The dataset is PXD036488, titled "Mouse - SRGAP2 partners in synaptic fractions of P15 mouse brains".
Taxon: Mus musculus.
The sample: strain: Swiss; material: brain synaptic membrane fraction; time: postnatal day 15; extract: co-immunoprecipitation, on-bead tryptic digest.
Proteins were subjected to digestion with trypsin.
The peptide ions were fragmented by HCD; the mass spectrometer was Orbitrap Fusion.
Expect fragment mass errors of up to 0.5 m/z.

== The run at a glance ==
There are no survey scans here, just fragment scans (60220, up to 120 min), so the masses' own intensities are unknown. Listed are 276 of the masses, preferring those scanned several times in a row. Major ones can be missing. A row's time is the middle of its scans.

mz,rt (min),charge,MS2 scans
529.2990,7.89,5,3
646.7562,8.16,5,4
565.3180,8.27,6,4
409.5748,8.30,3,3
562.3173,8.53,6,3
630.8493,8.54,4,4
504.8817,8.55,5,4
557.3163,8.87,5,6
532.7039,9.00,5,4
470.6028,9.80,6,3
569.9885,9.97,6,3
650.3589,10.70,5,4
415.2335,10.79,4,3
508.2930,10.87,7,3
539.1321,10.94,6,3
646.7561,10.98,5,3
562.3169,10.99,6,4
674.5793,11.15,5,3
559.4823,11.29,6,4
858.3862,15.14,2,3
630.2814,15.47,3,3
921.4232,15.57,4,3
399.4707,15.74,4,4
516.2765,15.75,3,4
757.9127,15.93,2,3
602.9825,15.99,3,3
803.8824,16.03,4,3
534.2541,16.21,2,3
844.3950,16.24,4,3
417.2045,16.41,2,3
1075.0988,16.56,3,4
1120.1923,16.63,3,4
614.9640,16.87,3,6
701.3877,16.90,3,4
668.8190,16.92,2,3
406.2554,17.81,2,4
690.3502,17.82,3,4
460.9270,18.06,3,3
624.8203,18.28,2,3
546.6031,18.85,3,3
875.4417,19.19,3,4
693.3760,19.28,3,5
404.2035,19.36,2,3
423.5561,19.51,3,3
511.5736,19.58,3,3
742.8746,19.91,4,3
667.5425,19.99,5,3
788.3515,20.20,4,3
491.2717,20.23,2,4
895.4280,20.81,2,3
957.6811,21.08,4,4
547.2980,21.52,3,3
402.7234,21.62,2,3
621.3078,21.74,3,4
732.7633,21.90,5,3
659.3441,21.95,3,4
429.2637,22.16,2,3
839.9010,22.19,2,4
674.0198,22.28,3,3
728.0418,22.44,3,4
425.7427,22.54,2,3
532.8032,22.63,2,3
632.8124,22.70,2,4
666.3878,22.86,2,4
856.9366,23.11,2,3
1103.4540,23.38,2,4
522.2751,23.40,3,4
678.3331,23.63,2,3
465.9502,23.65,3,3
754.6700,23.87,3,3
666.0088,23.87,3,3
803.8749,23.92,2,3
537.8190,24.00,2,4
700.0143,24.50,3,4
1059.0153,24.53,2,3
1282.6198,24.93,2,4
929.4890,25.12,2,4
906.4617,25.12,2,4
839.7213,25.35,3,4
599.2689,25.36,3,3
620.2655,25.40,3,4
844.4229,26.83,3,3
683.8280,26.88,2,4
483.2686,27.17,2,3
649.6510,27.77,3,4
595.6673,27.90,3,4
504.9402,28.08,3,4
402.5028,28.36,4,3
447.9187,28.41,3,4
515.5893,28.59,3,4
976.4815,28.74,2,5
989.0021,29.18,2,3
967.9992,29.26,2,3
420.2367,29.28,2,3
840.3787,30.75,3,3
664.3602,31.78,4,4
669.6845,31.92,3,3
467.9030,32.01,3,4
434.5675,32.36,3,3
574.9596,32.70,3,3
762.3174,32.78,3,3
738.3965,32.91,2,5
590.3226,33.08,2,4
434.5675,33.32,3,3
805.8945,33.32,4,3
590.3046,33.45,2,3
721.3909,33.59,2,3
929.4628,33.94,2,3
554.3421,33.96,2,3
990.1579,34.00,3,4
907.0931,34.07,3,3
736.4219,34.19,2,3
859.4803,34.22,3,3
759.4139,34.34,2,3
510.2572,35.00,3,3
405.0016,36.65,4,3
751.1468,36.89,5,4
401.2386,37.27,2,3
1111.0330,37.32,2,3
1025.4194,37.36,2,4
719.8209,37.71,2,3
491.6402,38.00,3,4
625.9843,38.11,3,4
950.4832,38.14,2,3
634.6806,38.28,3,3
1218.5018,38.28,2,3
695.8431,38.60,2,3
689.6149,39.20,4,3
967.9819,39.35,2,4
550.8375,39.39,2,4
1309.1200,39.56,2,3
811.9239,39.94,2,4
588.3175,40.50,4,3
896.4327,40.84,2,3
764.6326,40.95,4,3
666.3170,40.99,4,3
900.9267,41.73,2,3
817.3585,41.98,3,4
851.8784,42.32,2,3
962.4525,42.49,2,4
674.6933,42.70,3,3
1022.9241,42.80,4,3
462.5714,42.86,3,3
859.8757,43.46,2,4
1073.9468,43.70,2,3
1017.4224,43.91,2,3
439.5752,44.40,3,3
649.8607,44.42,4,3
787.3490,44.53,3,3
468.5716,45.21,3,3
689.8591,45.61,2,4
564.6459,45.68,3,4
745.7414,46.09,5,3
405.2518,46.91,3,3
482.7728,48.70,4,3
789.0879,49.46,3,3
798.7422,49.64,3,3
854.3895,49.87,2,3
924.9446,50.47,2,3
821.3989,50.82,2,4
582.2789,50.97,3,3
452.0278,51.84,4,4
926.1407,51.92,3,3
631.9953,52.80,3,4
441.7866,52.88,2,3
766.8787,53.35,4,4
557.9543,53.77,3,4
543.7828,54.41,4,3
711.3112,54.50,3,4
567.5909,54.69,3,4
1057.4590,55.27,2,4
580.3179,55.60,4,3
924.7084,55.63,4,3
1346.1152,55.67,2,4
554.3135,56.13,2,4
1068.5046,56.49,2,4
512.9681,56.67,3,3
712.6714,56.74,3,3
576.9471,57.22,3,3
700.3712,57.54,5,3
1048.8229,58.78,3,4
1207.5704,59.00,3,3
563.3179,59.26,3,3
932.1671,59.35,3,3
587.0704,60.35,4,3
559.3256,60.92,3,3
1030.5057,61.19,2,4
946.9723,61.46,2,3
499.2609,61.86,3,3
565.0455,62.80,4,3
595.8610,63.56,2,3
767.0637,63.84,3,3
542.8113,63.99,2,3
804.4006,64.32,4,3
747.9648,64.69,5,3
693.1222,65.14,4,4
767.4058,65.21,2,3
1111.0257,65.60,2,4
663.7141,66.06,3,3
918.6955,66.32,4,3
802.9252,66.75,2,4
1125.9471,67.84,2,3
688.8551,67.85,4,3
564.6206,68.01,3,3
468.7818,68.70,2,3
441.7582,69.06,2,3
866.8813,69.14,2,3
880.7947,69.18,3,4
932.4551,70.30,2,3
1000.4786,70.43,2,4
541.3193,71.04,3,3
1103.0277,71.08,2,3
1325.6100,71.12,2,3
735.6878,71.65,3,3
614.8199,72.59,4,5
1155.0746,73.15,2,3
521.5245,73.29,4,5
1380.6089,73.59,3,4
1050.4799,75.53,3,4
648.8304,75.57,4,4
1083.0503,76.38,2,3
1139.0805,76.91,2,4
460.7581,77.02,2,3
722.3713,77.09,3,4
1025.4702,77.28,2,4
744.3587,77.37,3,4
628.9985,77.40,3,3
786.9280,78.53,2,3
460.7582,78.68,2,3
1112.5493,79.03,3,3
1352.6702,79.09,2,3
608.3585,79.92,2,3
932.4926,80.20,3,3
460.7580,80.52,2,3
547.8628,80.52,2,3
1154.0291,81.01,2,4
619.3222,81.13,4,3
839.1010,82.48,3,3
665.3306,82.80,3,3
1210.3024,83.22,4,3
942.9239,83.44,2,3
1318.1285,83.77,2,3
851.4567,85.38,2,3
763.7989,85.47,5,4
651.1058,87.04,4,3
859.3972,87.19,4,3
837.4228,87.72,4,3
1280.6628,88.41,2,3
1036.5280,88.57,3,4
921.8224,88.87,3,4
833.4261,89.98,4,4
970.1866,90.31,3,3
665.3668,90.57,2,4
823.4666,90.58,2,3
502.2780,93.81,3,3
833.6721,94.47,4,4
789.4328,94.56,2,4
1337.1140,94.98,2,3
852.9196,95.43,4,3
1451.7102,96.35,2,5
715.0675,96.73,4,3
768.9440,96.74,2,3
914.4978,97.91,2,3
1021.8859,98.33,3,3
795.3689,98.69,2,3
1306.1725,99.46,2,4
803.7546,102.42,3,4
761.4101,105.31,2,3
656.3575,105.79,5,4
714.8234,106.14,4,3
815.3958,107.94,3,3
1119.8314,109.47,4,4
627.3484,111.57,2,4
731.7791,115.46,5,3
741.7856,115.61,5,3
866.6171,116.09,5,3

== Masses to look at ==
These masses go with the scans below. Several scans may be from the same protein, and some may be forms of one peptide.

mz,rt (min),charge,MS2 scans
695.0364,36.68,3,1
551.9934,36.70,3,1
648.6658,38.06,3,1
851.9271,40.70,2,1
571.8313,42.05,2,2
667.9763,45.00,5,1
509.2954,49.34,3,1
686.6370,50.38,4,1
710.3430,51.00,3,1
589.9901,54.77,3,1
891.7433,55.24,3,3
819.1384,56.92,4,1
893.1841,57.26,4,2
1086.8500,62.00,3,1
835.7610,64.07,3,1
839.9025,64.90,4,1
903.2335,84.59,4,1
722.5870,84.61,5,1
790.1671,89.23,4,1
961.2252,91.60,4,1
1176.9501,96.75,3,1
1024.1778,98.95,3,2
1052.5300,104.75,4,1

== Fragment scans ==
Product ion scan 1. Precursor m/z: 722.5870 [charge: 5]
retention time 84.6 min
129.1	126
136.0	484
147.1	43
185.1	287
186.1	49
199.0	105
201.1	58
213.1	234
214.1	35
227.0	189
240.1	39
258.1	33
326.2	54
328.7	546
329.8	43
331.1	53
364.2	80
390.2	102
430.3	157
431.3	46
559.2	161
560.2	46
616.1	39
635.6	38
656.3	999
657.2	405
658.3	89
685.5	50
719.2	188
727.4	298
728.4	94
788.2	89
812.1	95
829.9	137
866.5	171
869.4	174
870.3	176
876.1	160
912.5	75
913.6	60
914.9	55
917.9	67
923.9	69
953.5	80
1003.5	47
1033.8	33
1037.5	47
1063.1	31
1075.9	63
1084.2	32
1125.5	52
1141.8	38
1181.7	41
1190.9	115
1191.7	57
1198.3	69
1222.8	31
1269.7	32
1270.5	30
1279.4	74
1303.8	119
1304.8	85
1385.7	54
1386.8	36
First choice: IVISDFHLAKLEN(deam)GLIKEPCGTPEYLAPEVVGR
Confidence: 55%
Peaks accounted for:
  656.3 y6
  328.7 y6 2+
  136.0 immonium Y
  657.2 y6 13C
  727.4 y7
  185.1 a2
  213.1 b2
  719.2 precursor-H2O 5+
  869.4 b24 3+
  559.2 y5
  430.3 y4
  1303.8 b24 2+
  1190.9 b22 2+
  728.4 y7 13C
  364.2 y7 2+
  326.2 b3
  331.1 y3
  1003.5 y9
  431.3 y4 13C
  560.2 y5 13C
  1181.7 b22-H2O 2+

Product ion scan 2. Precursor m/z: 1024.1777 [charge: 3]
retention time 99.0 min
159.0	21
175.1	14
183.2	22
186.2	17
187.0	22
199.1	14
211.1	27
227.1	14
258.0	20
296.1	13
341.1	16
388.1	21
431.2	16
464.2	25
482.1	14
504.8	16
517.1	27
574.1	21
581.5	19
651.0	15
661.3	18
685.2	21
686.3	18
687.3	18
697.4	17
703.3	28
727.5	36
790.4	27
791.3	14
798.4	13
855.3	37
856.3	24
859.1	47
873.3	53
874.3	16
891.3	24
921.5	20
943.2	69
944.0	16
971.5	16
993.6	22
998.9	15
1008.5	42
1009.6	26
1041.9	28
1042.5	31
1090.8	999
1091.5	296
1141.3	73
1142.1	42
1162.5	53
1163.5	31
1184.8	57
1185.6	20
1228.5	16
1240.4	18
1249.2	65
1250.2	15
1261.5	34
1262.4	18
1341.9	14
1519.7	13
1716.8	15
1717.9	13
First choice: SVSDGQESTPPTPAPTSGIVGALMEVMQKR
Confidence: 98%
Peaks accounted for:
  1090.8 y21 2+
  943.2 y18 2+
  1249.2 y24 2+
  1184.8 y23 2+
  1162.5 y10
  873.3 b9-H2O
  859.1 y16 2+
  727.5 y21 3+
  1261.5 y11
  1042.5 y20 2+
  1163.5 y10 13C
  703.3 b7
  891.3 b9
  187.0 b2
  993.6 y19 2+
  159.0 a2
  574.1 b6
  685.2 b7-H2O
  921.5 y7
  1262.4 y11 13C
  874.3 b9-H2O 13C

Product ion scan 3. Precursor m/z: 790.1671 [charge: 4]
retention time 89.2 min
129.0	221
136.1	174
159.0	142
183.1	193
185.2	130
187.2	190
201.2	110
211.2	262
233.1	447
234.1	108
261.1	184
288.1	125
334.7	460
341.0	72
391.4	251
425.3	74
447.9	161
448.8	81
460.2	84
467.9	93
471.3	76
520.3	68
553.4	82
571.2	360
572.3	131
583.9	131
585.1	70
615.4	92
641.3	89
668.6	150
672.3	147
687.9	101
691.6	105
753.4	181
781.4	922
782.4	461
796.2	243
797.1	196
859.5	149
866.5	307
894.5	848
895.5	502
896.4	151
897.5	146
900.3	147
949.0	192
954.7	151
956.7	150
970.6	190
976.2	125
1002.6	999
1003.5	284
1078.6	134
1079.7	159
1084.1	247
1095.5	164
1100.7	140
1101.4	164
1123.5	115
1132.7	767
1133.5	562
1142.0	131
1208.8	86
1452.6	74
First choice: RFPVAPLIPYPLITKEDINAIEM(ox)EEDK
Confidence: 90%
Peaks accounted for:
  1002.6 y17 2+
  781.4 b7
  894.5 b8
  1132.7 y19 2+
  895.5 b8 13C
  782.4 b7 13C
  334.7 b6 2+
  571.2 b5
  866.5 a8
  391.4 b7 2+
  1084.1 y18 2+
  796.2 y6
  129.0 a1 or y1-H2O
  753.4 a7
  136.1 immonium Y
  447.9 b8 2+
  668.6 y17 3+
  572.3 b5 13C
  976.2 b17 2+
  1123.5 y19-H2O 2+
  201.2 b3 2+
  520.3 y4

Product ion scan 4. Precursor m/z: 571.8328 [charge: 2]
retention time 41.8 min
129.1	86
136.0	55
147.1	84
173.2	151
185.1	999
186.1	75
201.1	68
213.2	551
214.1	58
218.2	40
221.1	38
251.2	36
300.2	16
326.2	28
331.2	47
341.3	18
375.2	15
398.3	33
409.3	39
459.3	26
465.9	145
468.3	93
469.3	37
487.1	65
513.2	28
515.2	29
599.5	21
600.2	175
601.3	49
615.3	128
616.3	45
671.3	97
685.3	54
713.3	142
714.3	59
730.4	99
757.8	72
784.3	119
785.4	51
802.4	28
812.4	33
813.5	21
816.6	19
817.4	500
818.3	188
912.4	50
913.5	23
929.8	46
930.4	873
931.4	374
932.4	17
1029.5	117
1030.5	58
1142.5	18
First choice: IVISDFHLAK
Confidence: 99%
Peaks accounted for:
  185.1 a2
  930.4 y8
  213.2 b2
  817.4 y7
  931.4 y8 13C
  818.3 y7 13C
  465.9 y8 2+
  713.3 y6-NH3
  615.3 y5
  1029.5 y9
  730.4 y6
  468.3 y4
  129.1 y1-H2O
  147.1 y1
  201.1 y2-NH3
  714.3 y6-NH3 13C
  1030.5 y9 13C
  912.4 y8-H2O
  331.2 y3
  616.3 y5 13C
  218.2 y2
  409.3 y7 2+
  469.3 y4 13C
  812.4 b7
  326.2 b3
  813.5 b7 13C

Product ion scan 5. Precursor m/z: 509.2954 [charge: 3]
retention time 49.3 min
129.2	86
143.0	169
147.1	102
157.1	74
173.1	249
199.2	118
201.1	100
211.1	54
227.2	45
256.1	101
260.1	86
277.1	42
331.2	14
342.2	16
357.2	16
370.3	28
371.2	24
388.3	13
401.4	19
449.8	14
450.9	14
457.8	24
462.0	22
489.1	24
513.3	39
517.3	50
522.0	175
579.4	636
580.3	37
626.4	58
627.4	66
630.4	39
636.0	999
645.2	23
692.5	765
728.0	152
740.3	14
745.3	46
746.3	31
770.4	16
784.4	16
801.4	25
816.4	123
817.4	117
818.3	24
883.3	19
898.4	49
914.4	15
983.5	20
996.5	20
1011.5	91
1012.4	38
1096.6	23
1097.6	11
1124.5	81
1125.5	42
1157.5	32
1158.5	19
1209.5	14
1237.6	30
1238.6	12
First choice: AALLDQIREGAQLK
Confidence: 99%
Peaks accounted for:
  636.0 y11 2+
  692.5 y12 2+
  579.4 y10 2+
  522.0 y9 2+
  143.0 b2
  728.0 y13 2+
  147.1 y1
  256.1 b3
  260.1 y2
  129.2 y1-H2O
  1157.5 y10
  370.3 y3-H2O
  801.4 y7
  457.8 y8 2+
  645.2 y6
  462.0 y12 3+
  1158.5 y10 13C
  914.4 y8

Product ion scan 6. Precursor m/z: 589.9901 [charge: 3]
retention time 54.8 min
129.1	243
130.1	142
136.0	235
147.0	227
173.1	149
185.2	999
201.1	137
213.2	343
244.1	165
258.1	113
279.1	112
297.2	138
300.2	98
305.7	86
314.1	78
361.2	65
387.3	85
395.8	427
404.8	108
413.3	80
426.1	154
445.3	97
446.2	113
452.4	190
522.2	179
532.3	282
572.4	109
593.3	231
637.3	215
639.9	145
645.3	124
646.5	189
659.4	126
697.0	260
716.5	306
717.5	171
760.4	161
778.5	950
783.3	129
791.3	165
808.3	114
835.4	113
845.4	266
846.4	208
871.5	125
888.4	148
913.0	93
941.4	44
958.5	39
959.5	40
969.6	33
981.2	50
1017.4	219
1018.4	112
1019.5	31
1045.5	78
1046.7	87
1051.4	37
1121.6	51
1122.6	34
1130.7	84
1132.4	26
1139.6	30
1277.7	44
First choice: VIYDFIEKTGGVEAVK
Confidence: 99%
Peaks accounted for:
  185.2 a2
  778.5 y14 2+
  213.2 b2
  697.0 y13 2+
  129.1 y1-H2O
  136.0 immonium Y
  147.0 y1
  1017.4 y10
  760.4 y8
  888.4 y9
  659.4 y7
  871.5 y9-NH3
  446.2 y4
  1018.4 y10 13C
  300.2 y3-NH3
  1130.7 y11
  1277.7 y12

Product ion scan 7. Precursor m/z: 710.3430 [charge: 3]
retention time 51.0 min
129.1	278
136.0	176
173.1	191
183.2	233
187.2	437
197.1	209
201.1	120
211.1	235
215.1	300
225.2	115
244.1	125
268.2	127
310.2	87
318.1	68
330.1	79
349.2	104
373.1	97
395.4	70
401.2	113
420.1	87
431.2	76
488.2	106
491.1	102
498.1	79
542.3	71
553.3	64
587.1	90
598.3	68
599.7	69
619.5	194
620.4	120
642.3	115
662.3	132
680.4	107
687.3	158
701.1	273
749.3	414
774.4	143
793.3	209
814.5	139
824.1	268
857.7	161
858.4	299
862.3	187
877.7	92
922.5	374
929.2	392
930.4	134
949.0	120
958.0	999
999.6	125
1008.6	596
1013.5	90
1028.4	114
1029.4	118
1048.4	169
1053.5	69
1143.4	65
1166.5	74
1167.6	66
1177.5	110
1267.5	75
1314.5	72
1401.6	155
First choice: ITAEEAISHEWISGNAASDK
Confidence: 99%
Peaks accounted for:
  958.0 y18 2+
  1008.6 y19 2+
  187.2 a2
  749.3 y8
  922.5 y17 2+
  215.1 b2
  858.4 y16 2+
  129.1 y1-H2O
  197.1 b2-H2O
  793.3 y15 2+
  862.3 y9
  1048.4 y10
  1401.6 y13
  662.3 y7
  268.2 b3-H2O
  999.6 y19-H2O 2+
  244.1 y2-H2O
  949.0 y18-H2O 2+
  1177.5 y11
  349.2 y3
  491.1 y5
  420.1 y4
  1267.5 b11
  1314.5 y12
  1053.5 a10
  598.3 b6-NH3

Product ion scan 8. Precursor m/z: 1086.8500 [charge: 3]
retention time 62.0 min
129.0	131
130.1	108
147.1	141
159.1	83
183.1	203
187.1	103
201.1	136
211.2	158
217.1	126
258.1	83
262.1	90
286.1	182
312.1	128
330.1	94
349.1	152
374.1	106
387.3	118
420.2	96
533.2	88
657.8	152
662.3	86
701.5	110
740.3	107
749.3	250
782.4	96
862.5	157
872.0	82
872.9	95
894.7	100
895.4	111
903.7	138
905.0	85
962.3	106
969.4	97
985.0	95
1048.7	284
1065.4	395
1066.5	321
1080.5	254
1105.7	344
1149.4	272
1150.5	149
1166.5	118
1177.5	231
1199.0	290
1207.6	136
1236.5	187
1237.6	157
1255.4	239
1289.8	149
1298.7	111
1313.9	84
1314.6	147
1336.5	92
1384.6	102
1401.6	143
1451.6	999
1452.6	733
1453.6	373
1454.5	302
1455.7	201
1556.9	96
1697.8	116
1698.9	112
Compared with scan 7, this peptide measures about 1129.52 Da heavier. The peaks in common include scan 7's y3, y4, y7, y8, y9, y11, y12 and y13.
First choice: LMEVEQDQ(deam)RITAEEAISHEWISGNAASDK
Confidence: 70%
Other possibilities: LMEVEQDQRITAEEAISHEWISGNAASDK at M+1, probability 5%; LMEVEQ(deam)DQRITAEEAISHEWISGNAASDK, probability 5%
Fragments explained for the leading candidate:
  1065.4 y20 2+
  1105.7 b19 2+
  749.3 y8
  1177.5 y11
  862.5 y9
  349.1 y3
  657.8 y12 2+
  1314.6 y12
  1401.6 y13
  147.1 y1
  1207.6 y22 2+
  129.0 y1-H2O
  217.1 a2
  1697.8 y16-NH3
  1698.9 y16-NH3 13C
  701.5 y13 2+
  374.1 b3
  1384.6 y13-NH3 or b24 2+
  1556.9 b28 2+
  420.2 y4
  872.9 b15 2+
  262.1 y2
  662.3 y7
  159.1 immonium W

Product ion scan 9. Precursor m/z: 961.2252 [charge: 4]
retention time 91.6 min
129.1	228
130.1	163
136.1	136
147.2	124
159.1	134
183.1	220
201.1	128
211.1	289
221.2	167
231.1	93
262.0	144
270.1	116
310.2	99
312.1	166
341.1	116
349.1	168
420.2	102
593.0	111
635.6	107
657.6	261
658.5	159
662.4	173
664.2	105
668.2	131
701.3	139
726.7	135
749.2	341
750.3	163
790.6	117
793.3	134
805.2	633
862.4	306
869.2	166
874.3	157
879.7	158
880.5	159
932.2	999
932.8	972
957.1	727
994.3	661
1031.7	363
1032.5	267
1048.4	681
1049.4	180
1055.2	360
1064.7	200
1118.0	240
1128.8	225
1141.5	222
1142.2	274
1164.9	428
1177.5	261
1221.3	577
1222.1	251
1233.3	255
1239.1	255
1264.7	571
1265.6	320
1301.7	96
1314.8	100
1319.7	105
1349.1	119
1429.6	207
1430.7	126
Compared with scan 7, the neutral mass is about 1712.86 Da heavier. Recurring here: that scan's y3, y4, y7, y8, y9, y10, y11 and y15 2+.
First choice: DLVTRLMEVEQDQRITAEEAISHEWISGNAASDK
Confidence: 99%
Peaks accounted for:
  932.2 b24 3+
  1048.4 y10
  994.3 b25 3+
  805.2 y22 3+
  1221.3 b21 2+
  1264.7 y23 2+ or b22 2+
  1164.9 b20 2+
  749.2 y8
  862.4 y9
  1177.5 y11
  1118.0 b29 3+
  129.1 y1-H2O
  1128.8 b19 2+
  1429.6 b12
  1064.7 b18 2+
  1049.4 y10 13C
  662.4 y7
  349.1 y3
  750.3 y8 13C
  262.0 y2
  701.3 y13 2+
  159.1 immonium W
  793.3 y15 2+
  201.1 a2
  1430.7 b12 13C
  147.2 y1
  1319.7 y24-H2O 2+
  420.2 y4
  1314.8 b11 or y12
  310.2 b3-H2O

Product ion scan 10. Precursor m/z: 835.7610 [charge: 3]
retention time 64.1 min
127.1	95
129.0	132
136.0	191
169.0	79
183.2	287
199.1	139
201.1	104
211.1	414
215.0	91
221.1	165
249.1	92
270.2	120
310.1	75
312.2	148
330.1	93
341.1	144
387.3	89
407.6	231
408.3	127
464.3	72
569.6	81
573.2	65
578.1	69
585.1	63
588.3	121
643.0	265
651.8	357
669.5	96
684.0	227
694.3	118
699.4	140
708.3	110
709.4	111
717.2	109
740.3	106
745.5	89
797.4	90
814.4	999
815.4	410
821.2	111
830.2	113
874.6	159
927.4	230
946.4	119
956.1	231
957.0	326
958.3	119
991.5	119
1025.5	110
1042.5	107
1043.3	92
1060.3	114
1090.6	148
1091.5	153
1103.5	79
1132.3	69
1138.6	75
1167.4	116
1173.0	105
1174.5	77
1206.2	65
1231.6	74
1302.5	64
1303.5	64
First choice: QNSATERADSIEIYIPEAQTRL
Confidence: 90%
Peaks accounted for:
  814.4 y7
  815.4 y7 13C
  651.8 b12 2+
  643.0 b12-H2O 2+
  927.4 y8
  136.0 immonium Y
  312.2 b3-H2O
  1090.6 y9
  699.4 b13-H2O 2+ or y6-H2O
  588.3 y5
  270.2 y2-H2O
  1060.3 b10
  708.3 b13 2+
  717.2 y6
  1042.5 b10-H2O
  330.1 b3
  215.0 a2
  797.4 y7-NH3
  464.3 y8 2+
  1132.3 y20 2+
  578.1 b11-H2O 2+
  1302.5 b12
  1303.5 b12 13C

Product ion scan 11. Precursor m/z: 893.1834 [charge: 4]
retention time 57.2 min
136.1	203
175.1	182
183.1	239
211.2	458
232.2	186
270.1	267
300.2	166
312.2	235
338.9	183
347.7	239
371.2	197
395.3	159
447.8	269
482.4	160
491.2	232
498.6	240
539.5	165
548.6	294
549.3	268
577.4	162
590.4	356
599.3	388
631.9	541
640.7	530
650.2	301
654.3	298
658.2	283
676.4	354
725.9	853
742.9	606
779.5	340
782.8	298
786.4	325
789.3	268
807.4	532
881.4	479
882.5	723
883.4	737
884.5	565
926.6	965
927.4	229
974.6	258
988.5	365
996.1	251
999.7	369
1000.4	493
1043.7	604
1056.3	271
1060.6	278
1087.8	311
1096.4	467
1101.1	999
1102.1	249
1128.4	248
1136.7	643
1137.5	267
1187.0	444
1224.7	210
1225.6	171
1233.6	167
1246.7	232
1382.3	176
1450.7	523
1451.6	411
First choice: RLHSLSISSDTTADSFSSLNPEEQEALYMKGR
Confidence: 99%
Peaks accounted for:
  1101.1 y19 2+ or y30 3+
  926.6 y16 2+
  725.9 y12 2+
  1136.7 y20 2+
  742.9 b14 2+
  1043.7 y18 2+
  631.9 b18 3+
  807.4 b7
  1450.7 y12
  1000.4 y17 2+
  1096.4 b10
  1187.0 y21 2+
  1451.6 y12 13C
  599.3 b11 2+
  988.5 y27 3+
  786.4 b15 2+
  650.2 b12 2+
  654.3 y5
  782.8 y13 2+ or b22 3+
  548.6 b10 2+ or y9 2+
  1060.6 b20 2+
  447.8 b8 2+
  270.1 b2
  347.7 b6 2+
  491.2 y4
  1224.7 y10
  136.1 immonium Y
  232.2 y2
  175.1 y1
  1382.3 y25 2+
  1225.6 y10 13C

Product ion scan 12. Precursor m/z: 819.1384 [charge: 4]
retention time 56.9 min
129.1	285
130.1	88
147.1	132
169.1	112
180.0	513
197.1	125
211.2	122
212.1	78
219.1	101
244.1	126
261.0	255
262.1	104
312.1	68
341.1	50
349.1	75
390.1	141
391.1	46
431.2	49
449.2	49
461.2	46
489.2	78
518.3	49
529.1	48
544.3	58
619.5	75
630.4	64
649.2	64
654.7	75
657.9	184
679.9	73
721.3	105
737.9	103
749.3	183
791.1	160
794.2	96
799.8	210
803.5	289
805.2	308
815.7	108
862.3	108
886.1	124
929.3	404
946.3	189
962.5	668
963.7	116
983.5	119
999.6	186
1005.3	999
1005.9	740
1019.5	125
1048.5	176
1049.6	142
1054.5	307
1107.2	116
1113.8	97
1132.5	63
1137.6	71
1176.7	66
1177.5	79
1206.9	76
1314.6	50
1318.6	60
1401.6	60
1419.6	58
Against scan 9, this peptide measures about 568.35 Da lighter. Shared peaks include that scan's y1, y3, y8, y9, y10, y11 and y22 3+.
First choice: LM(ox)EVEQDQRITAEEAISHEWISGNAASDK
Confidence: 99%
Peaks accounted for:
  1005.3 y27 3+ or b27 3+
  962.5 y26 3+
  929.3 y25 3+
  805.2 y22 3+
  1054.5 y28 3+
  129.1 y1-H2O
  261.0 b2
  657.9 y12 2+
  749.3 y8
  1048.5 y10
  1049.6 y10 13C
  390.1 b3
  147.1 y1
  244.1 y2-H2O
  886.1 y24 3+
  862.3 y9
  1113.8 b19 2+
  1177.5 y11
  489.2 b4
  349.1 y3
  1401.6 y13
  1314.6 y12
  461.2 a4
  391.1 b3 13C

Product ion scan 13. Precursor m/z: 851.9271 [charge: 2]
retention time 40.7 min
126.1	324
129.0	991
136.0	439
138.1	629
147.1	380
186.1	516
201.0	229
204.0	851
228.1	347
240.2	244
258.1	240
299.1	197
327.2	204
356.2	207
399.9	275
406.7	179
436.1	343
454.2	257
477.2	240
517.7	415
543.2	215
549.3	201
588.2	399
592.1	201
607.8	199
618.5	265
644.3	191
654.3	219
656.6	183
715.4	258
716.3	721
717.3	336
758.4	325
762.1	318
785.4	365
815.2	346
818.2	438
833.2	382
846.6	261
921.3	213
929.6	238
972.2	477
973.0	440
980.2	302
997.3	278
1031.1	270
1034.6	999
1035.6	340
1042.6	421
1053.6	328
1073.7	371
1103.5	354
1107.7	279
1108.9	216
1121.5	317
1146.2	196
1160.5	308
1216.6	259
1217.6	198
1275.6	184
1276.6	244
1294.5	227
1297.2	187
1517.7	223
First choice: GKLEDGDGISLNDIEK
Confidence: 99%
Peaks accounted for:
  129.0 y1-H2O
  186.1 b2
  147.1 y1
  1103.5 y10
  1160.5 y11
  715.4 b7
  258.1 y2-H2O
  1517.7 y14
  543.2 b5
  299.1 b3
  1275.6 y12

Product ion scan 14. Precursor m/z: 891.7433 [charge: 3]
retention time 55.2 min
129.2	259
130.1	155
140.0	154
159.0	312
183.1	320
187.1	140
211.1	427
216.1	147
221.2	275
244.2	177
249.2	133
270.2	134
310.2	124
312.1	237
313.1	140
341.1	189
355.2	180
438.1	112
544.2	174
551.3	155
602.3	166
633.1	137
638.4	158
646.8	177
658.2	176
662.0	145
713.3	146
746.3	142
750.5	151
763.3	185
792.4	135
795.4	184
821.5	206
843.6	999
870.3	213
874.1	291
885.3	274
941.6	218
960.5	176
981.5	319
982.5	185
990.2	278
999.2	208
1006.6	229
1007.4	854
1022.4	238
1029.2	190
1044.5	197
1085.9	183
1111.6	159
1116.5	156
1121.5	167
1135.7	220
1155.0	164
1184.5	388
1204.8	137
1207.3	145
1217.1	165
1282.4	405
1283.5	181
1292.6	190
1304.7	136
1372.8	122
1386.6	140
First choice: unknown

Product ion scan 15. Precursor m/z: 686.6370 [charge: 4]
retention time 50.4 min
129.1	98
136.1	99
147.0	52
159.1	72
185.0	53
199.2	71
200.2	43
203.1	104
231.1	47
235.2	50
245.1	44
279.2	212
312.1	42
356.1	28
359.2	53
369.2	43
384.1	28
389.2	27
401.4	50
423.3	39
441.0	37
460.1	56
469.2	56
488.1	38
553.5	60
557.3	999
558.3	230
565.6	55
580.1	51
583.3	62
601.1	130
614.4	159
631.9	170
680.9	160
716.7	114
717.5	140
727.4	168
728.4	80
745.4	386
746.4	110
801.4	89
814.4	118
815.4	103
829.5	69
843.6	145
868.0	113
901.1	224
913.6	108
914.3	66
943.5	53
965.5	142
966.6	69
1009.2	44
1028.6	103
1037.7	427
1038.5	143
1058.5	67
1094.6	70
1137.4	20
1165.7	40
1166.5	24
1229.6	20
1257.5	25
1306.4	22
First choice: RVTVIKAPHYPGIGPVDESGIPTAIR
Confidence: 99%
Peaks accounted for:
  557.3 y5
  1037.7 b20 2+
  745.4 b14 2+
  558.3 y5 13C
  901.1 b17 2+
  279.2 y5 2+
  631.9 b11 2+
  727.4 y7
  843.6 b16 2+
  965.5 b18 2+
  601.1 b17 3+
  814.4 y8
  716.7 b13 2+
  1028.6 b20-H2O 2+
  136.1 immonium Y
  129.1 a1 or b2 2+
  728.4 y7 13C
  1058.5 y10
  583.3 b10 2+
  460.1 y4
  359.2 y3
  943.5 y9
  1009.2 b19 2+
  1165.7 b10
  1166.5 b10 13C

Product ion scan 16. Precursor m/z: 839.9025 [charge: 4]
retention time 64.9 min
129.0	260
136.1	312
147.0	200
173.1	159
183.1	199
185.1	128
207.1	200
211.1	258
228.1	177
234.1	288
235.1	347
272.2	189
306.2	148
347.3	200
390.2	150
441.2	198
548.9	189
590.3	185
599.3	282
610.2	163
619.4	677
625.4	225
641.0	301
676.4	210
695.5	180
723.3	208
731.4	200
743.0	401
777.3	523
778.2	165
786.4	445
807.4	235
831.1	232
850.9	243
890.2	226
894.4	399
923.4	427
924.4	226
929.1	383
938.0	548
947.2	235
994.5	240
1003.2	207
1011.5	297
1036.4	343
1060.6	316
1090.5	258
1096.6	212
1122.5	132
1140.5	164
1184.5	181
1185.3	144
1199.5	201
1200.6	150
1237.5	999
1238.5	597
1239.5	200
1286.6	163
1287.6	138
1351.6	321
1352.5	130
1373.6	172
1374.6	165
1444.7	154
Compared with scan 11, the neutral mass is about 213.12 Da lighter. Shared peaks include that scan's b7, b10, b11 2+, b14 2+, b15 2+ and b20 2+. Shifted by that mass, divided by the ion's charge: that scan's y5 to 441.2 (y3 here), y10 to 1011.5 (y8 here), y12 to 1237.5 (y10 here), y12 2+ to 619.4 (y10 2+ here).
First choice: RLHSLSISSDTTADSFSSLNPEEQEALYMK
Confidence: 99%
Peaks accounted for:
  1237.5 y10
  619.4 y10 2+
  1238.5 y10 13C
  938.0 b18-H2O 2+
  786.4 b15 2+
  743.0 b14 2+
  894.4 b8
  1351.6 y11
  1060.6 b20 2+
  136.1 immonium Y
  1011.5 y8
  599.3 b11 2+
  129.0 a1 or y1-H2O
  850.9 b16-H2O 2+
  994.5 y17 2+ or b19-H2O 2+
  807.4 b7
  947.2 b18 2+
  625.4 y5
  1096.6 b10
  1003.2 b19 2+
  147.0 y1
  441.2 y3
  548.9 b10 2+
  590.3 b5-NH3 or b11-H2O 2+
  1140.5 y9
  390.2 b3-NH3
  1352.5 y11 13C

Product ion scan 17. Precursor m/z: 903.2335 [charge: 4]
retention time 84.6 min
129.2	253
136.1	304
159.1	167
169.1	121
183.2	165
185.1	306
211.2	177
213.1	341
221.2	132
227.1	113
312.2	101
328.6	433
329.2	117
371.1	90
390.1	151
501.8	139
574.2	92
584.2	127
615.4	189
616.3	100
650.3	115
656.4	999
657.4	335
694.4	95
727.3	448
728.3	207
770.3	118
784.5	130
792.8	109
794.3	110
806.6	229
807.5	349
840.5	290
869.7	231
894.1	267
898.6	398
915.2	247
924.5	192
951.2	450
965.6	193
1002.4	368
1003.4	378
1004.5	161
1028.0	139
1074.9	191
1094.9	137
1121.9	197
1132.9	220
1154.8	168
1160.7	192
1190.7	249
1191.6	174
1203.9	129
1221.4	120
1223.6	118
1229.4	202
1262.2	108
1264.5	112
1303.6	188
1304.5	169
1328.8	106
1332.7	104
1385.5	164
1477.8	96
First choice: IVISDFHLAKLEN(deam)GLIKEPCGTPEYLAPEVVGR at M+1
Confidence: 90%
Peaks accounted for:
  656.4 y6
  727.3 y7
  328.6 y6 2+
  898.6 precursor-H2O 4+
  1003.4 y9
  213.1 b2
  657.4 y6 13C
  185.1 a2
  136.1 immonium Y
  840.5 y8
  1190.7 b22 2+
  869.7 b24 3+
  728.3 y7 13C
  1229.4 y11
  1121.9 y21 2+
  615.4 y11 2+
  1303.6 b24 2+
  1385.5 b25 2+
  1004.5 y9 13C
  694.4 y13 2+

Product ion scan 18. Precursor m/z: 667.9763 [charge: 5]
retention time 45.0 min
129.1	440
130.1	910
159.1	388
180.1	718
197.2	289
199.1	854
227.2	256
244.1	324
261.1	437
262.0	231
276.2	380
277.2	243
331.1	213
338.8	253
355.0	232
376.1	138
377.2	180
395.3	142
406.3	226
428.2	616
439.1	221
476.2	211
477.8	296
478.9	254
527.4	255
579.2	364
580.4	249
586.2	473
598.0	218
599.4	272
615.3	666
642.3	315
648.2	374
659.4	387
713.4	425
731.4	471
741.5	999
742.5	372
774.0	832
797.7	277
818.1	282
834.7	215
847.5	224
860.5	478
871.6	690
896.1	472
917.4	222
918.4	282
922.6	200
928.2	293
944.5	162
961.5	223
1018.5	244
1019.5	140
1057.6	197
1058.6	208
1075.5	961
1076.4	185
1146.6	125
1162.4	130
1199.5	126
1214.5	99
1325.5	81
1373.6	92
First choice: LLQSLESLHRIPSAPVIPTHQTSVTTERPK
Confidence: 90%
Peaks accounted for:
  741.5 y13 2+
  199.1 a2
  871.6 b16 2+
  896.1 y16 2+
  731.4 y6
  129.1 y1-H2O
  244.1 y2
  642.3 y11 2+
  928.2 b17 2+ or y25 3+
  227.2 b2
  527.4 a5
  1018.5 y9
  847.5 y15 2+
  917.4 y8
  598.0 y16 3+
  1019.5 y9 13C
  1146.6 y10

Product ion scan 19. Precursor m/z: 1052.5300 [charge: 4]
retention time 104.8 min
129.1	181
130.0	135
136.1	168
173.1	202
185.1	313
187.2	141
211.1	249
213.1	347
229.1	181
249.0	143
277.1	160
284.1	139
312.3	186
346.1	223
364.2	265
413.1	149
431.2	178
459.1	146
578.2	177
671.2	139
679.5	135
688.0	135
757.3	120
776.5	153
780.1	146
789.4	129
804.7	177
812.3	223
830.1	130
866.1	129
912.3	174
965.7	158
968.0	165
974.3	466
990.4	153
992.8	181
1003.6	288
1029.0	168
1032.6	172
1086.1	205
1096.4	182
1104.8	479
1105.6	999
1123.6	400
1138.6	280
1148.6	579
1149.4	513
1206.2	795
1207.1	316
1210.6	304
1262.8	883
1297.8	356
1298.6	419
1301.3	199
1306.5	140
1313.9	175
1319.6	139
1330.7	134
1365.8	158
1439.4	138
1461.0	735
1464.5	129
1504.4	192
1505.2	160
First choice: FESITTN(deam)GDSFSPDLALDSPGTDHFVIIAQLKEEVATLK
Confidence: 75%
Other possibilities: FESITTNGDSFSPDLALDSPGTDHFVIIAQLKEEVATLK at M+1, probability 10%
Fragments explained for the leading candidate:
  1262.8 y23 2+
  1206.2 y22 2+
  1461.0 y27 2+
  1148.6 y21 2+
  1104.8 y20 2+
  974.3 y27 3+
  1298.6 y24 2+
  1210.6 y34 3+
  1003.6 y28 3+
  364.2 b3
  346.1 b3-H2O
  1504.4 y28 2+
  129.1 y1-H2O
  804.7 y22 3+
  578.2 b5
  277.1 b2
  776.5 b7-H2O
  459.1 b4-H2O or y8 2+
  249.0 a2
  679.5 b6
  789.4 y7
  866.1 y24 3+

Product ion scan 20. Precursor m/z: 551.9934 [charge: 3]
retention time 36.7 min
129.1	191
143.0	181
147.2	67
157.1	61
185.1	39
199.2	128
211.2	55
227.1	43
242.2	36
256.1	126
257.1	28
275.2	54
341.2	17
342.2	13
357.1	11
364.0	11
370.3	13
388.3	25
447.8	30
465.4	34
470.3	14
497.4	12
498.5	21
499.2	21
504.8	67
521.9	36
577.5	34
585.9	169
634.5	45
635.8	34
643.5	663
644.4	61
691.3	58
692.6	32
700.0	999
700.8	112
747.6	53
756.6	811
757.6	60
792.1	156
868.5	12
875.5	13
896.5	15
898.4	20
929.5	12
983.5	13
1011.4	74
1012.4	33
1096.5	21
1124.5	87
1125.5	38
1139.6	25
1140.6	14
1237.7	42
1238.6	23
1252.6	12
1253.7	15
Compared with scan 5, the neutral mass is about 128.09 Da heavier. Shared peaks include that scan's b2, b3 and y1. Moved by the same mass, divided by the ion's charge: that scan's y2 to 388.3 (y3 here), y7 to 929.5 (y8 here), y8 2+ to 521.9 (y9 2+ here), y9 2+ to 585.9 (y10 2+ here), y10 2+ to 643.5 (y11 2+ here).
First choice: AALLDQIREGAQLKK
Confidence: 99%
Peaks accounted for:
  700.0 y12 2+
  756.6 y13 2+
  643.5 y11 2+
  129.1 y1-H2O
  143.0 b2
  585.9 y10 2+
  792.1 y14 2+
  256.1 b3
  147.2 y1
  275.2 y2
  747.6 y13-H2O 2+
  521.9 y9 2+
  465.4 y8 2+
  388.3 y3
  929.5 y8

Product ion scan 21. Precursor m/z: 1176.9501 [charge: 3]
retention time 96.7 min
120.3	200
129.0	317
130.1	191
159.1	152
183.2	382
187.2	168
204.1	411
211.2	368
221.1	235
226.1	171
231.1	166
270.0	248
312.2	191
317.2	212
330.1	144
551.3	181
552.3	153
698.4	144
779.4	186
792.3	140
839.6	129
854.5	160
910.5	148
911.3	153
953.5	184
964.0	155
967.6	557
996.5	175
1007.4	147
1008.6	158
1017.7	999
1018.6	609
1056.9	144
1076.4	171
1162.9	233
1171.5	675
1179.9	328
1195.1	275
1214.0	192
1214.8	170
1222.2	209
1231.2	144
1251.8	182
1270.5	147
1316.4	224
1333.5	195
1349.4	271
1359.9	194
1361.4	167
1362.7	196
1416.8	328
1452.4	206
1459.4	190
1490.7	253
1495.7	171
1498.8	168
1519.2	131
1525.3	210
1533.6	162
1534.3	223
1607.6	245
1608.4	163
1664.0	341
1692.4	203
First choice: (ac)-SSGQQPPRRVTNVGSLLLTPQENESLFSFLGK
Confidence: 90%
Peaks accounted for:
  1017.7 b19 2+
  204.1 y2
  129.0 y1-H2O
  1195.1 b22 2+
  1316.4 b24 2+ or y24-H2O 2+
  317.2 y3
  120.3 immonium F
  1359.9 b25 2+
  1251.8 b23 2+
  551.3 y5
  1495.7 y13
  187.2 y2-NH3
  1533.6 b28 2+
  1008.6 b19-H2O 2+ or a9
  159.1 y3 2+
  910.5 b17 2+
  1270.5 y11
  698.4 y6

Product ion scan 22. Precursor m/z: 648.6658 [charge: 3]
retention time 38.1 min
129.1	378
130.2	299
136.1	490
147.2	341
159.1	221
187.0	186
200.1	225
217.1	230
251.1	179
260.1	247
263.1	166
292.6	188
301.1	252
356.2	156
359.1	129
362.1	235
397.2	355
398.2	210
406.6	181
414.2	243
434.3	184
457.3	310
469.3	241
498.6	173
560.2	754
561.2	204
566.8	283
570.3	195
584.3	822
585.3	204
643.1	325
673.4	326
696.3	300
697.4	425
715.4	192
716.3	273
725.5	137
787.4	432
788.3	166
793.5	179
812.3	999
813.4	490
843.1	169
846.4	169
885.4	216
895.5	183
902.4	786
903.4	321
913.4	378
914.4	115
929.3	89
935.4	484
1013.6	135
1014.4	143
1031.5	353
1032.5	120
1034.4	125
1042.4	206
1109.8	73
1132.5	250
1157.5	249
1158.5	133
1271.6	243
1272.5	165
First choice: AQRIDLDTEDNIYHLK
Confidence: 99%
Peaks accounted for:
  812.3 b7
  584.3 b5
  902.4 y7
  560.2 y4
  813.4 b7 13C
  136.1 immonium Y
  787.4 y6
  697.4 b6
  129.1 y1-H2O
  913.4 b8
  397.2 y3
  1031.5 y8
  147.2 y1
  673.4 y5
  903.4 y7 13C
  457.3 b8 2+
  566.8 y9 2+
  1132.5 y9
  1157.5 b10
  260.1 y2
  1271.6 b11
  469.3 b4
  200.1 b2
  885.4 y7-NH3
  1042.4 b9
  561.2 y4 13C
  585.3 b5 13C
  570.3 b10-H2O 2+
  292.6 b5 2+
  406.6 b7 2+
  843.1 b14 2+
  788.3 y6 13C
  1272.5 b11 13C
  356.2 b3
  1014.4 y8-NH3 or a9
  1158.5 b10 13C
  1032.5 y8 13C
  914.4 b8 13C

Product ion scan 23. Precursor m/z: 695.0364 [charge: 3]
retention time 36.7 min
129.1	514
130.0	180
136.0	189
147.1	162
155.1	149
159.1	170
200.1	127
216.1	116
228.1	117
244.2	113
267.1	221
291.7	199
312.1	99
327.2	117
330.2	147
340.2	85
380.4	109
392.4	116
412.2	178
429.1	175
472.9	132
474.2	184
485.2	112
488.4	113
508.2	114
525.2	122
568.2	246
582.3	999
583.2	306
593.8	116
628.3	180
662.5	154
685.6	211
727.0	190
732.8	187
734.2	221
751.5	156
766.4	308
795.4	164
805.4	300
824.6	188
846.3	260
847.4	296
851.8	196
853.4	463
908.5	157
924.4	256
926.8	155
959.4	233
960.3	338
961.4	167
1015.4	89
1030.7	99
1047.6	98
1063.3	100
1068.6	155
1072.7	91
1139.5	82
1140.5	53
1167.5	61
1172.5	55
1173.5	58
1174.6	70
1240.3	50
First choice: KAPGTQM(ox)LTAGSASALPGVGPR
Confidence: 99%
Peaks accounted for:
  582.3 y6
  853.4 y9
  766.4 y8
  924.4 y10
  291.7 y6 2+
  751.5 b16 2+
  1068.6 y12
  472.9 b9 2+
  200.1 b2
  228.1 b5 2+
  508.2 b10 2+
  485.2 y5
  312.1 y3-NH3
  1015.4 b10
  1139.5 y13
  1140.5 y13 13C

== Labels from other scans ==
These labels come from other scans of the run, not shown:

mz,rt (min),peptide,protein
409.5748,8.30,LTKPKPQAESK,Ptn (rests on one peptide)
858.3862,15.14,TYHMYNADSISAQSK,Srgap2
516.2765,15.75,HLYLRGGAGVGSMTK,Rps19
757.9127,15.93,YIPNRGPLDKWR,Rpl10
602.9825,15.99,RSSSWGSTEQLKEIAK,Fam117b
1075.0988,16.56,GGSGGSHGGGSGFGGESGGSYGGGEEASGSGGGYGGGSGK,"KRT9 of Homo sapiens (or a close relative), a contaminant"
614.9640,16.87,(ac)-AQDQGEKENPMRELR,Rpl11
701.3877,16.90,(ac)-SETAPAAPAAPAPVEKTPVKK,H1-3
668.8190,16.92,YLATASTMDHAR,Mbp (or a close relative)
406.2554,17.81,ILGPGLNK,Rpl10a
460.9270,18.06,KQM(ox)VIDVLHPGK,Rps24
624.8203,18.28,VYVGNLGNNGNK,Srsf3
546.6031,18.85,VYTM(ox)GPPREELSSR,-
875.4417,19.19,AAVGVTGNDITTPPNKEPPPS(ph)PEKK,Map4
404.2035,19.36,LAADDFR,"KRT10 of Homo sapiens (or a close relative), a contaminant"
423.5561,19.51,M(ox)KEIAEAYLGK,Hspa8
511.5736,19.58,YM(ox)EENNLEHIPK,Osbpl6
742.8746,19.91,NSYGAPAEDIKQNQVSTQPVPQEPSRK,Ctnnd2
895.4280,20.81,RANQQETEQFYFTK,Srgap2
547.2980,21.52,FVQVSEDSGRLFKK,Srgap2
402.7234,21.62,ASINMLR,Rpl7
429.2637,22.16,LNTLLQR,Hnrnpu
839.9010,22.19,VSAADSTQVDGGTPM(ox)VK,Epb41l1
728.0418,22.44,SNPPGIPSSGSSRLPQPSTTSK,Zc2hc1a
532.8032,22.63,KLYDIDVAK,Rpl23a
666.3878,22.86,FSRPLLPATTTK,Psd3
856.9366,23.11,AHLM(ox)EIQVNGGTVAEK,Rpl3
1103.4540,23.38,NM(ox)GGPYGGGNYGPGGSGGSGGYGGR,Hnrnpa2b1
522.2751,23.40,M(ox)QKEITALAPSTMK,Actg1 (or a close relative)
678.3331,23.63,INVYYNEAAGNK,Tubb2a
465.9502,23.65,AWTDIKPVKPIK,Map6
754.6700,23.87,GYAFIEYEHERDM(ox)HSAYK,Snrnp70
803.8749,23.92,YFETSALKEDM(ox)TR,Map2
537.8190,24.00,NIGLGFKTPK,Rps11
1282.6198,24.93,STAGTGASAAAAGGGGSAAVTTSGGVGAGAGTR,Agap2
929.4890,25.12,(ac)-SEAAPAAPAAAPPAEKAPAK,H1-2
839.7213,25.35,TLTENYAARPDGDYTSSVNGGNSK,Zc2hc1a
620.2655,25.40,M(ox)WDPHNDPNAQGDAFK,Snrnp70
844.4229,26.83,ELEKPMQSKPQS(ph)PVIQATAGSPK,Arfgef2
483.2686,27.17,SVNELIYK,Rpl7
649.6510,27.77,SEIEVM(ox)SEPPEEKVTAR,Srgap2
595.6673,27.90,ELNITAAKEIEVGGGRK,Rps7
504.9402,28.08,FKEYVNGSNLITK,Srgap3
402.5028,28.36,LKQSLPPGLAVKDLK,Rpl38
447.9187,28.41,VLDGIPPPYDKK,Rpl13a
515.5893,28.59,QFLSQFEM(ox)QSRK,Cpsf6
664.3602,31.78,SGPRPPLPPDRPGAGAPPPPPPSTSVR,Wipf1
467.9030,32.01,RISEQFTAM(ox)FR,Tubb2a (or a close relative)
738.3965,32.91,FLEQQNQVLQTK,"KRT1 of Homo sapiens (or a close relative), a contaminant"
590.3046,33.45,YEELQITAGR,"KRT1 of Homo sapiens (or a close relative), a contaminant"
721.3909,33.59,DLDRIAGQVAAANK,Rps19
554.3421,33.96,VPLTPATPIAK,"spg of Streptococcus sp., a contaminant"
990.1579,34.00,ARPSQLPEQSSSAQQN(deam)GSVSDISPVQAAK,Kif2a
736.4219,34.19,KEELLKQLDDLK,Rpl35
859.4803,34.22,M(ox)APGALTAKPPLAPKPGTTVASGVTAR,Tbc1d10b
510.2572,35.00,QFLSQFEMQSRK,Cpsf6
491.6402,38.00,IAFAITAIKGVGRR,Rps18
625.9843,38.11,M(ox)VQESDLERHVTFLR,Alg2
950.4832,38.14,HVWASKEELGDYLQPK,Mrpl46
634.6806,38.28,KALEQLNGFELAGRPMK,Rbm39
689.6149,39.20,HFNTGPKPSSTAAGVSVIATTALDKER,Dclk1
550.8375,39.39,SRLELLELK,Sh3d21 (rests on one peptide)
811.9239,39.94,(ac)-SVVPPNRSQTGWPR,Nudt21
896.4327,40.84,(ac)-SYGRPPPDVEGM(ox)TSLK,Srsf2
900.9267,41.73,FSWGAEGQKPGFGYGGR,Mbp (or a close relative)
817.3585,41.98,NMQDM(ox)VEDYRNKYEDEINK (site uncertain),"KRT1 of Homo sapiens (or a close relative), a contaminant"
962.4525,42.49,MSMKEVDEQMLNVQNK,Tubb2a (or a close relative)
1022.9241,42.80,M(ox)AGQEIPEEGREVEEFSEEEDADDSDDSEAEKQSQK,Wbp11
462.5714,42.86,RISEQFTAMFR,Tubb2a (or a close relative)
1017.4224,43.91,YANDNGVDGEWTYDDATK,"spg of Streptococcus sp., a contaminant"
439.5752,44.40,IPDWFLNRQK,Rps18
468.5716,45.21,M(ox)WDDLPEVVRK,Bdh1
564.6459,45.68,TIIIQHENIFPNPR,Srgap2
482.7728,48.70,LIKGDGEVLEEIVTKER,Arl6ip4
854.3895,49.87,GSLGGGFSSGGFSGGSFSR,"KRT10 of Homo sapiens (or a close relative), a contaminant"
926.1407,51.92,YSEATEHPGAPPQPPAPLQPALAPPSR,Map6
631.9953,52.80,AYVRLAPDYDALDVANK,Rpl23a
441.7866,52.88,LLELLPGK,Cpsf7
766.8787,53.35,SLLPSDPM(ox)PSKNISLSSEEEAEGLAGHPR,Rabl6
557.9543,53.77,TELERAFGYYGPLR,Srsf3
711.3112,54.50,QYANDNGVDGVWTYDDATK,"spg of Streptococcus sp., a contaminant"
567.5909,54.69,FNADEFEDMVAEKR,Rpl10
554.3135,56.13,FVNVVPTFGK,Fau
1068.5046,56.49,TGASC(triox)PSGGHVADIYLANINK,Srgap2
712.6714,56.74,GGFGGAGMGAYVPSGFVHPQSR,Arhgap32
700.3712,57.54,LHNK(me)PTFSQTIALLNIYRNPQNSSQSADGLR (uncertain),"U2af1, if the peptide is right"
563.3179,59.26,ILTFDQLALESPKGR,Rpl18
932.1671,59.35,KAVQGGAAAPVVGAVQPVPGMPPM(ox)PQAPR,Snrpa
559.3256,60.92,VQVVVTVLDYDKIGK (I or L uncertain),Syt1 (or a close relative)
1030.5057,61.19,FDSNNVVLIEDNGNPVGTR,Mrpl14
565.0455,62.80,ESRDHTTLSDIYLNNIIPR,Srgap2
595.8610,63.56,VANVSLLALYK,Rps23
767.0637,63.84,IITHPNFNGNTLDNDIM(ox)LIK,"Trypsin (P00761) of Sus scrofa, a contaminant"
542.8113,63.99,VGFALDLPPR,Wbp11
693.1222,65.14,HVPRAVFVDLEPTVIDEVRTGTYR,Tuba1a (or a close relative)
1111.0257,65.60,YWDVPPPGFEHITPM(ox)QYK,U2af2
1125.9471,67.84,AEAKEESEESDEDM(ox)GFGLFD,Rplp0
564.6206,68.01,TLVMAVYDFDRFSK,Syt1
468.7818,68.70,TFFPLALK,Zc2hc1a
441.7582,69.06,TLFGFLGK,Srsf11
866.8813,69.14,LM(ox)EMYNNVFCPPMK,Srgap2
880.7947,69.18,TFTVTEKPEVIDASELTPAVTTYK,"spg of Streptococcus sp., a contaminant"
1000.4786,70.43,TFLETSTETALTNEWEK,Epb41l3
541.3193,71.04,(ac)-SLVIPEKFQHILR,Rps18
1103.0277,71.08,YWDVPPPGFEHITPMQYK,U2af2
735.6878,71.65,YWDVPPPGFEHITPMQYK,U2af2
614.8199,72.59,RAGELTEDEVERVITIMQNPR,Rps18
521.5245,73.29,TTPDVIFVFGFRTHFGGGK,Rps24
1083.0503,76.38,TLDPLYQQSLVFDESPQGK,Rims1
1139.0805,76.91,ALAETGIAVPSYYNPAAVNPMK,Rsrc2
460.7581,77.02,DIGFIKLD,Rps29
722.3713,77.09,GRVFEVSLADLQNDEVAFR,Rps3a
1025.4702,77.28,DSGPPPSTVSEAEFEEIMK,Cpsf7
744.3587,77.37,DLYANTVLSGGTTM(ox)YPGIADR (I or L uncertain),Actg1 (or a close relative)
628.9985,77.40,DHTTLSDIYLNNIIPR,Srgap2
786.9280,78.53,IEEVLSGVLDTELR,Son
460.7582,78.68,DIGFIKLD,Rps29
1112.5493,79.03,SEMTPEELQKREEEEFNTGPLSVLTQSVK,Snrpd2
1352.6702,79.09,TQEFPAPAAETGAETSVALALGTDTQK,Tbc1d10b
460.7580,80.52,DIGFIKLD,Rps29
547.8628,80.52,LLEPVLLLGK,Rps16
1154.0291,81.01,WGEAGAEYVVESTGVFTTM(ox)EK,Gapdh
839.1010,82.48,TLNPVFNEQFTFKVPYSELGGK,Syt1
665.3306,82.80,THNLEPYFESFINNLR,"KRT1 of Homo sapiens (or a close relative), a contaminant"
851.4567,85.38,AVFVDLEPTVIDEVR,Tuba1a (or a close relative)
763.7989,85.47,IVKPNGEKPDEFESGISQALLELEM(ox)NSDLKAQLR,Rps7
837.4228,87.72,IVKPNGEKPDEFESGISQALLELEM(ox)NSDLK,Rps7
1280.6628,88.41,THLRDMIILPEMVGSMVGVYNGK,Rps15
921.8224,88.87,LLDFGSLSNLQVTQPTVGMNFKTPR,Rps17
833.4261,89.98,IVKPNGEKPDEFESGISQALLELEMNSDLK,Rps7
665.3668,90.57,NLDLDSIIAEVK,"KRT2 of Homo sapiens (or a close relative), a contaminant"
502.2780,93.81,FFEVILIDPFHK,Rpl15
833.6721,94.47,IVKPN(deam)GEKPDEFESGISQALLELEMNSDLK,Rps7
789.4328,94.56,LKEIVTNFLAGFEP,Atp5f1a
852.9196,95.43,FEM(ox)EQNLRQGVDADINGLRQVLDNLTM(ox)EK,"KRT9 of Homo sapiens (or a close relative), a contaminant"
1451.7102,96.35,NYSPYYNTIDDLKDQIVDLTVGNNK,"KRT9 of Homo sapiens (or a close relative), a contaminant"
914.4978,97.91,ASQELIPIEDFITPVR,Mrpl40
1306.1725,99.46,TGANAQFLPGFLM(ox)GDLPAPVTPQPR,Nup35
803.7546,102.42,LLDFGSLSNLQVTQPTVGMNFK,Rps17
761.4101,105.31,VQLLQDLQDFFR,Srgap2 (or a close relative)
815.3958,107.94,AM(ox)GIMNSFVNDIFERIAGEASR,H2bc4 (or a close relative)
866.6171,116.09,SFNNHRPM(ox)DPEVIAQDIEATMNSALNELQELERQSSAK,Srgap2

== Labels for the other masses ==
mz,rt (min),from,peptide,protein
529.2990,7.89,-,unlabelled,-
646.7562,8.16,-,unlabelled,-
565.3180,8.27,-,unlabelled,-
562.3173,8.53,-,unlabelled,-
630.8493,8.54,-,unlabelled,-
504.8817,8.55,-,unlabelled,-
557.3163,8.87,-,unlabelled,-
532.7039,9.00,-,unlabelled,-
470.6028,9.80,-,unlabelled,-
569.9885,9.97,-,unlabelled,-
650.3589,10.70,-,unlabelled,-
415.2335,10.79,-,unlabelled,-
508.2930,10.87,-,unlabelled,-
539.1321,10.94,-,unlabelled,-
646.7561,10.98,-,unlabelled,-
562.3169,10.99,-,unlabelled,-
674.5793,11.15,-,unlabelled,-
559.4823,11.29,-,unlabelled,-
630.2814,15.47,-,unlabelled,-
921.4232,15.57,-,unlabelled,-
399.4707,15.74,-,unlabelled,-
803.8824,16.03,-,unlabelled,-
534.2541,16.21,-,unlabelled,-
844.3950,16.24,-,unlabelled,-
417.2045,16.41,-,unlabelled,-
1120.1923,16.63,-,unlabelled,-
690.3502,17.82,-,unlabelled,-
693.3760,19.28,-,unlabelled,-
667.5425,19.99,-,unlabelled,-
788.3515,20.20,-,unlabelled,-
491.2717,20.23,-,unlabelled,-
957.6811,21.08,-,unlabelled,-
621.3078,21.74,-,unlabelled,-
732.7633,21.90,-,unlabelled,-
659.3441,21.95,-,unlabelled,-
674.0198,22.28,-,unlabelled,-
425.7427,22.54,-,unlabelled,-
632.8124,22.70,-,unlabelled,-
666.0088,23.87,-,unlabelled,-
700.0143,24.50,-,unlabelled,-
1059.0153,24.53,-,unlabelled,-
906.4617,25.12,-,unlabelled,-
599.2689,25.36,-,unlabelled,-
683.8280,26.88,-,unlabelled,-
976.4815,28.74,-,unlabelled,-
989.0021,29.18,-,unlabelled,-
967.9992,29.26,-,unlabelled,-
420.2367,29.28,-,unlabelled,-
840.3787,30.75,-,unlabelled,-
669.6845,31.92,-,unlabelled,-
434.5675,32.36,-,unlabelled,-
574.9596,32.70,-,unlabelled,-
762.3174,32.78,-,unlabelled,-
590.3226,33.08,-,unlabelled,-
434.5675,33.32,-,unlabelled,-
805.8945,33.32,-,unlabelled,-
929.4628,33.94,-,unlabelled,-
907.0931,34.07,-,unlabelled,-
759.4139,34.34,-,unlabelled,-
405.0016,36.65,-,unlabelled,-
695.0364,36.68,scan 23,KAPGTQM(ox)LTAGSASALPGVGPR,Osbpl7
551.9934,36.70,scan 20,AALLDQIREGAQLKK,Wasl
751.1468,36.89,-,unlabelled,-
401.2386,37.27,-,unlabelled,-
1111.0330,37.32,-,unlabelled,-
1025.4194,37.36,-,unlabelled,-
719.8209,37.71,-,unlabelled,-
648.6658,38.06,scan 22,AQRIDLDTEDNIYHLK,Osbpl7
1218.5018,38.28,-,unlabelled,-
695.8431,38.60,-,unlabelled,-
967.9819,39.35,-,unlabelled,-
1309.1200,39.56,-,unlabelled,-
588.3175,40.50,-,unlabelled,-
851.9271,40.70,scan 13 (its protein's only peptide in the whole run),GKLEDGDGISLNDIEK,Ctif (rests on one peptide)
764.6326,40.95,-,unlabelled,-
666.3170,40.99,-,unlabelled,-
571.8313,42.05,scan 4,IVISDFHLAK,Camkv
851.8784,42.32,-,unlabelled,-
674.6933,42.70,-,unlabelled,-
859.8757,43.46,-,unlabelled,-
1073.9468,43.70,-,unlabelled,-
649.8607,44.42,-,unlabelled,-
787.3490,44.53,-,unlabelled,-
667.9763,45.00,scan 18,LLQSLESLHRIPSAPVIPTHQTSVTTERPK,Osbpl7
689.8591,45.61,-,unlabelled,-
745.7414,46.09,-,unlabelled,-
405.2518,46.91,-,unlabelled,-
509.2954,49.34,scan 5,AALLDQIREGAQLK,Wasl
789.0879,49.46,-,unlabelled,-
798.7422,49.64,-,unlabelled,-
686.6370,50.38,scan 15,RVTVIKAPHYPGIGPVDESGIPTAIR,Sorbs2
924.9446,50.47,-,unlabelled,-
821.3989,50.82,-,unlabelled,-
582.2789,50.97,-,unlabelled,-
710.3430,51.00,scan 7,ITAEEAISHEWISGNAASDK,Camkv
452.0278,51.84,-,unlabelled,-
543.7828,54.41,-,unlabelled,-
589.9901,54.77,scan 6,VIYDFIEKTGGVEAVK,Wasl
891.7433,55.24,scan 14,unlabelled,-
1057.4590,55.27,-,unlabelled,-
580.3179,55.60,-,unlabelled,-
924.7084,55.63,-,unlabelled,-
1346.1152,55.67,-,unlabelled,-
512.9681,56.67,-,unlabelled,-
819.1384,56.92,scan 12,LM(ox)EVEQDQRITAEEAISHEWISGNAASDK,Camkv
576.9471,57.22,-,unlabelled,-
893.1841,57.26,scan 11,RLHSLSISSDTTADSFSSLNPEEQEALYMKGR,Osbpl7
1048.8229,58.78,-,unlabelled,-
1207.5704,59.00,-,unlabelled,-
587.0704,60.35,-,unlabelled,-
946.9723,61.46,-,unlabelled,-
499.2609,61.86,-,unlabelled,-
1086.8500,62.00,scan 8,LMEVEQDQ(deam)RITAEEAISHEWISGNAASDK (modification uncertain),Camkv
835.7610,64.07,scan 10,QNSATERADSIEIYIPEAQTRL,Dlgap2
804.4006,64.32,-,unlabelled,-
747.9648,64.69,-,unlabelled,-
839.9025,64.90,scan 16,RLHSLSISSDTTADSFSSLNPEEQEALYMK,Osbpl7
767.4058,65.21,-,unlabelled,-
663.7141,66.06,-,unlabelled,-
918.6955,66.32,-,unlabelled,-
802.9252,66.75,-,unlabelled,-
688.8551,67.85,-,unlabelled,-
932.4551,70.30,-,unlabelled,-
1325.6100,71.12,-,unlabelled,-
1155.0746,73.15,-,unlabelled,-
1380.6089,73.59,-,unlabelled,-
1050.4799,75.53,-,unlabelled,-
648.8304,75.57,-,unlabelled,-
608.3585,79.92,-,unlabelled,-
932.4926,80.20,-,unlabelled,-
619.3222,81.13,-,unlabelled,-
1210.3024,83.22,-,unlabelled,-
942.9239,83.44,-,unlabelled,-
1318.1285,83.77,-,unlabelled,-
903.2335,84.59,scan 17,IVISDFHLAKLEN(deam)GLIKEPCGTPEYLAPEVVGR at M+1,Camkv
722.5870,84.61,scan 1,IVISDFHLAKLEN(deam)GLIKEPCGTPEYLAPEVVGR (uncertain),"Camkv, if the peptide is right"
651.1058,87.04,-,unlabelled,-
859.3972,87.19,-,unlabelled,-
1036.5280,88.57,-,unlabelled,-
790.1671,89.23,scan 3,RFPVAPLIPYPLITKEDINAIEM(ox)EEDK,Rbm25
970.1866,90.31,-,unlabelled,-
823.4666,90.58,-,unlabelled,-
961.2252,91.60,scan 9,DLVTRLMEVEQDQRITAEEAISHEWISGNAASDK,Camkv
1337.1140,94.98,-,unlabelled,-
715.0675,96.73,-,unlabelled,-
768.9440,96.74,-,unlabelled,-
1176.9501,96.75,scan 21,(ac)-SSGQQPPRRVTNVGSLLLTPQENESLFSFLGK,Wasl
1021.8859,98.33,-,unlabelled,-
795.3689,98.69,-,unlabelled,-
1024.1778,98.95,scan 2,SVSDGQESTPPTPAPTSGIVGALMEVMQKR,Wasl
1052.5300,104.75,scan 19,FESITTN(deam)GDSFSPDLALDSPGTDHFVIIAQLKEEVATLK (uncertain),"Fam76a, if the peptide is right"
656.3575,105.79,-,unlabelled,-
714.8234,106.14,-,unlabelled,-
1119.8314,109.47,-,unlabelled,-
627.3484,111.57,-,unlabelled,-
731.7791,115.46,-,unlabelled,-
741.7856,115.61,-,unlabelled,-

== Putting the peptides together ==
- Scans 2, 5, 6, 20 and 21: 5 peptides of Actin nucleation-promoting factor WASL (Wasl, Q91YD9). These scans cover residues 2-33, 251-266, 403-417 and 445-474 of its 501 residues.
- Scans 4, 7, 8, 9, 12 and 17: 5 peptides of CaM kinase-like vesicle-associated protein (Camkv, Q3UHL1). These scans cover residues 162-194 and 261-294 of its 512 residues. Scan 1 may belong here too.
- Scans 11, 16, 18, 22 and 23: 5 peptides of Oxysterol-binding protein (Osbpl7, A2A716). These scans cover residues 108-123, 155-176, 209-238 and 346-377 of its 837 residues.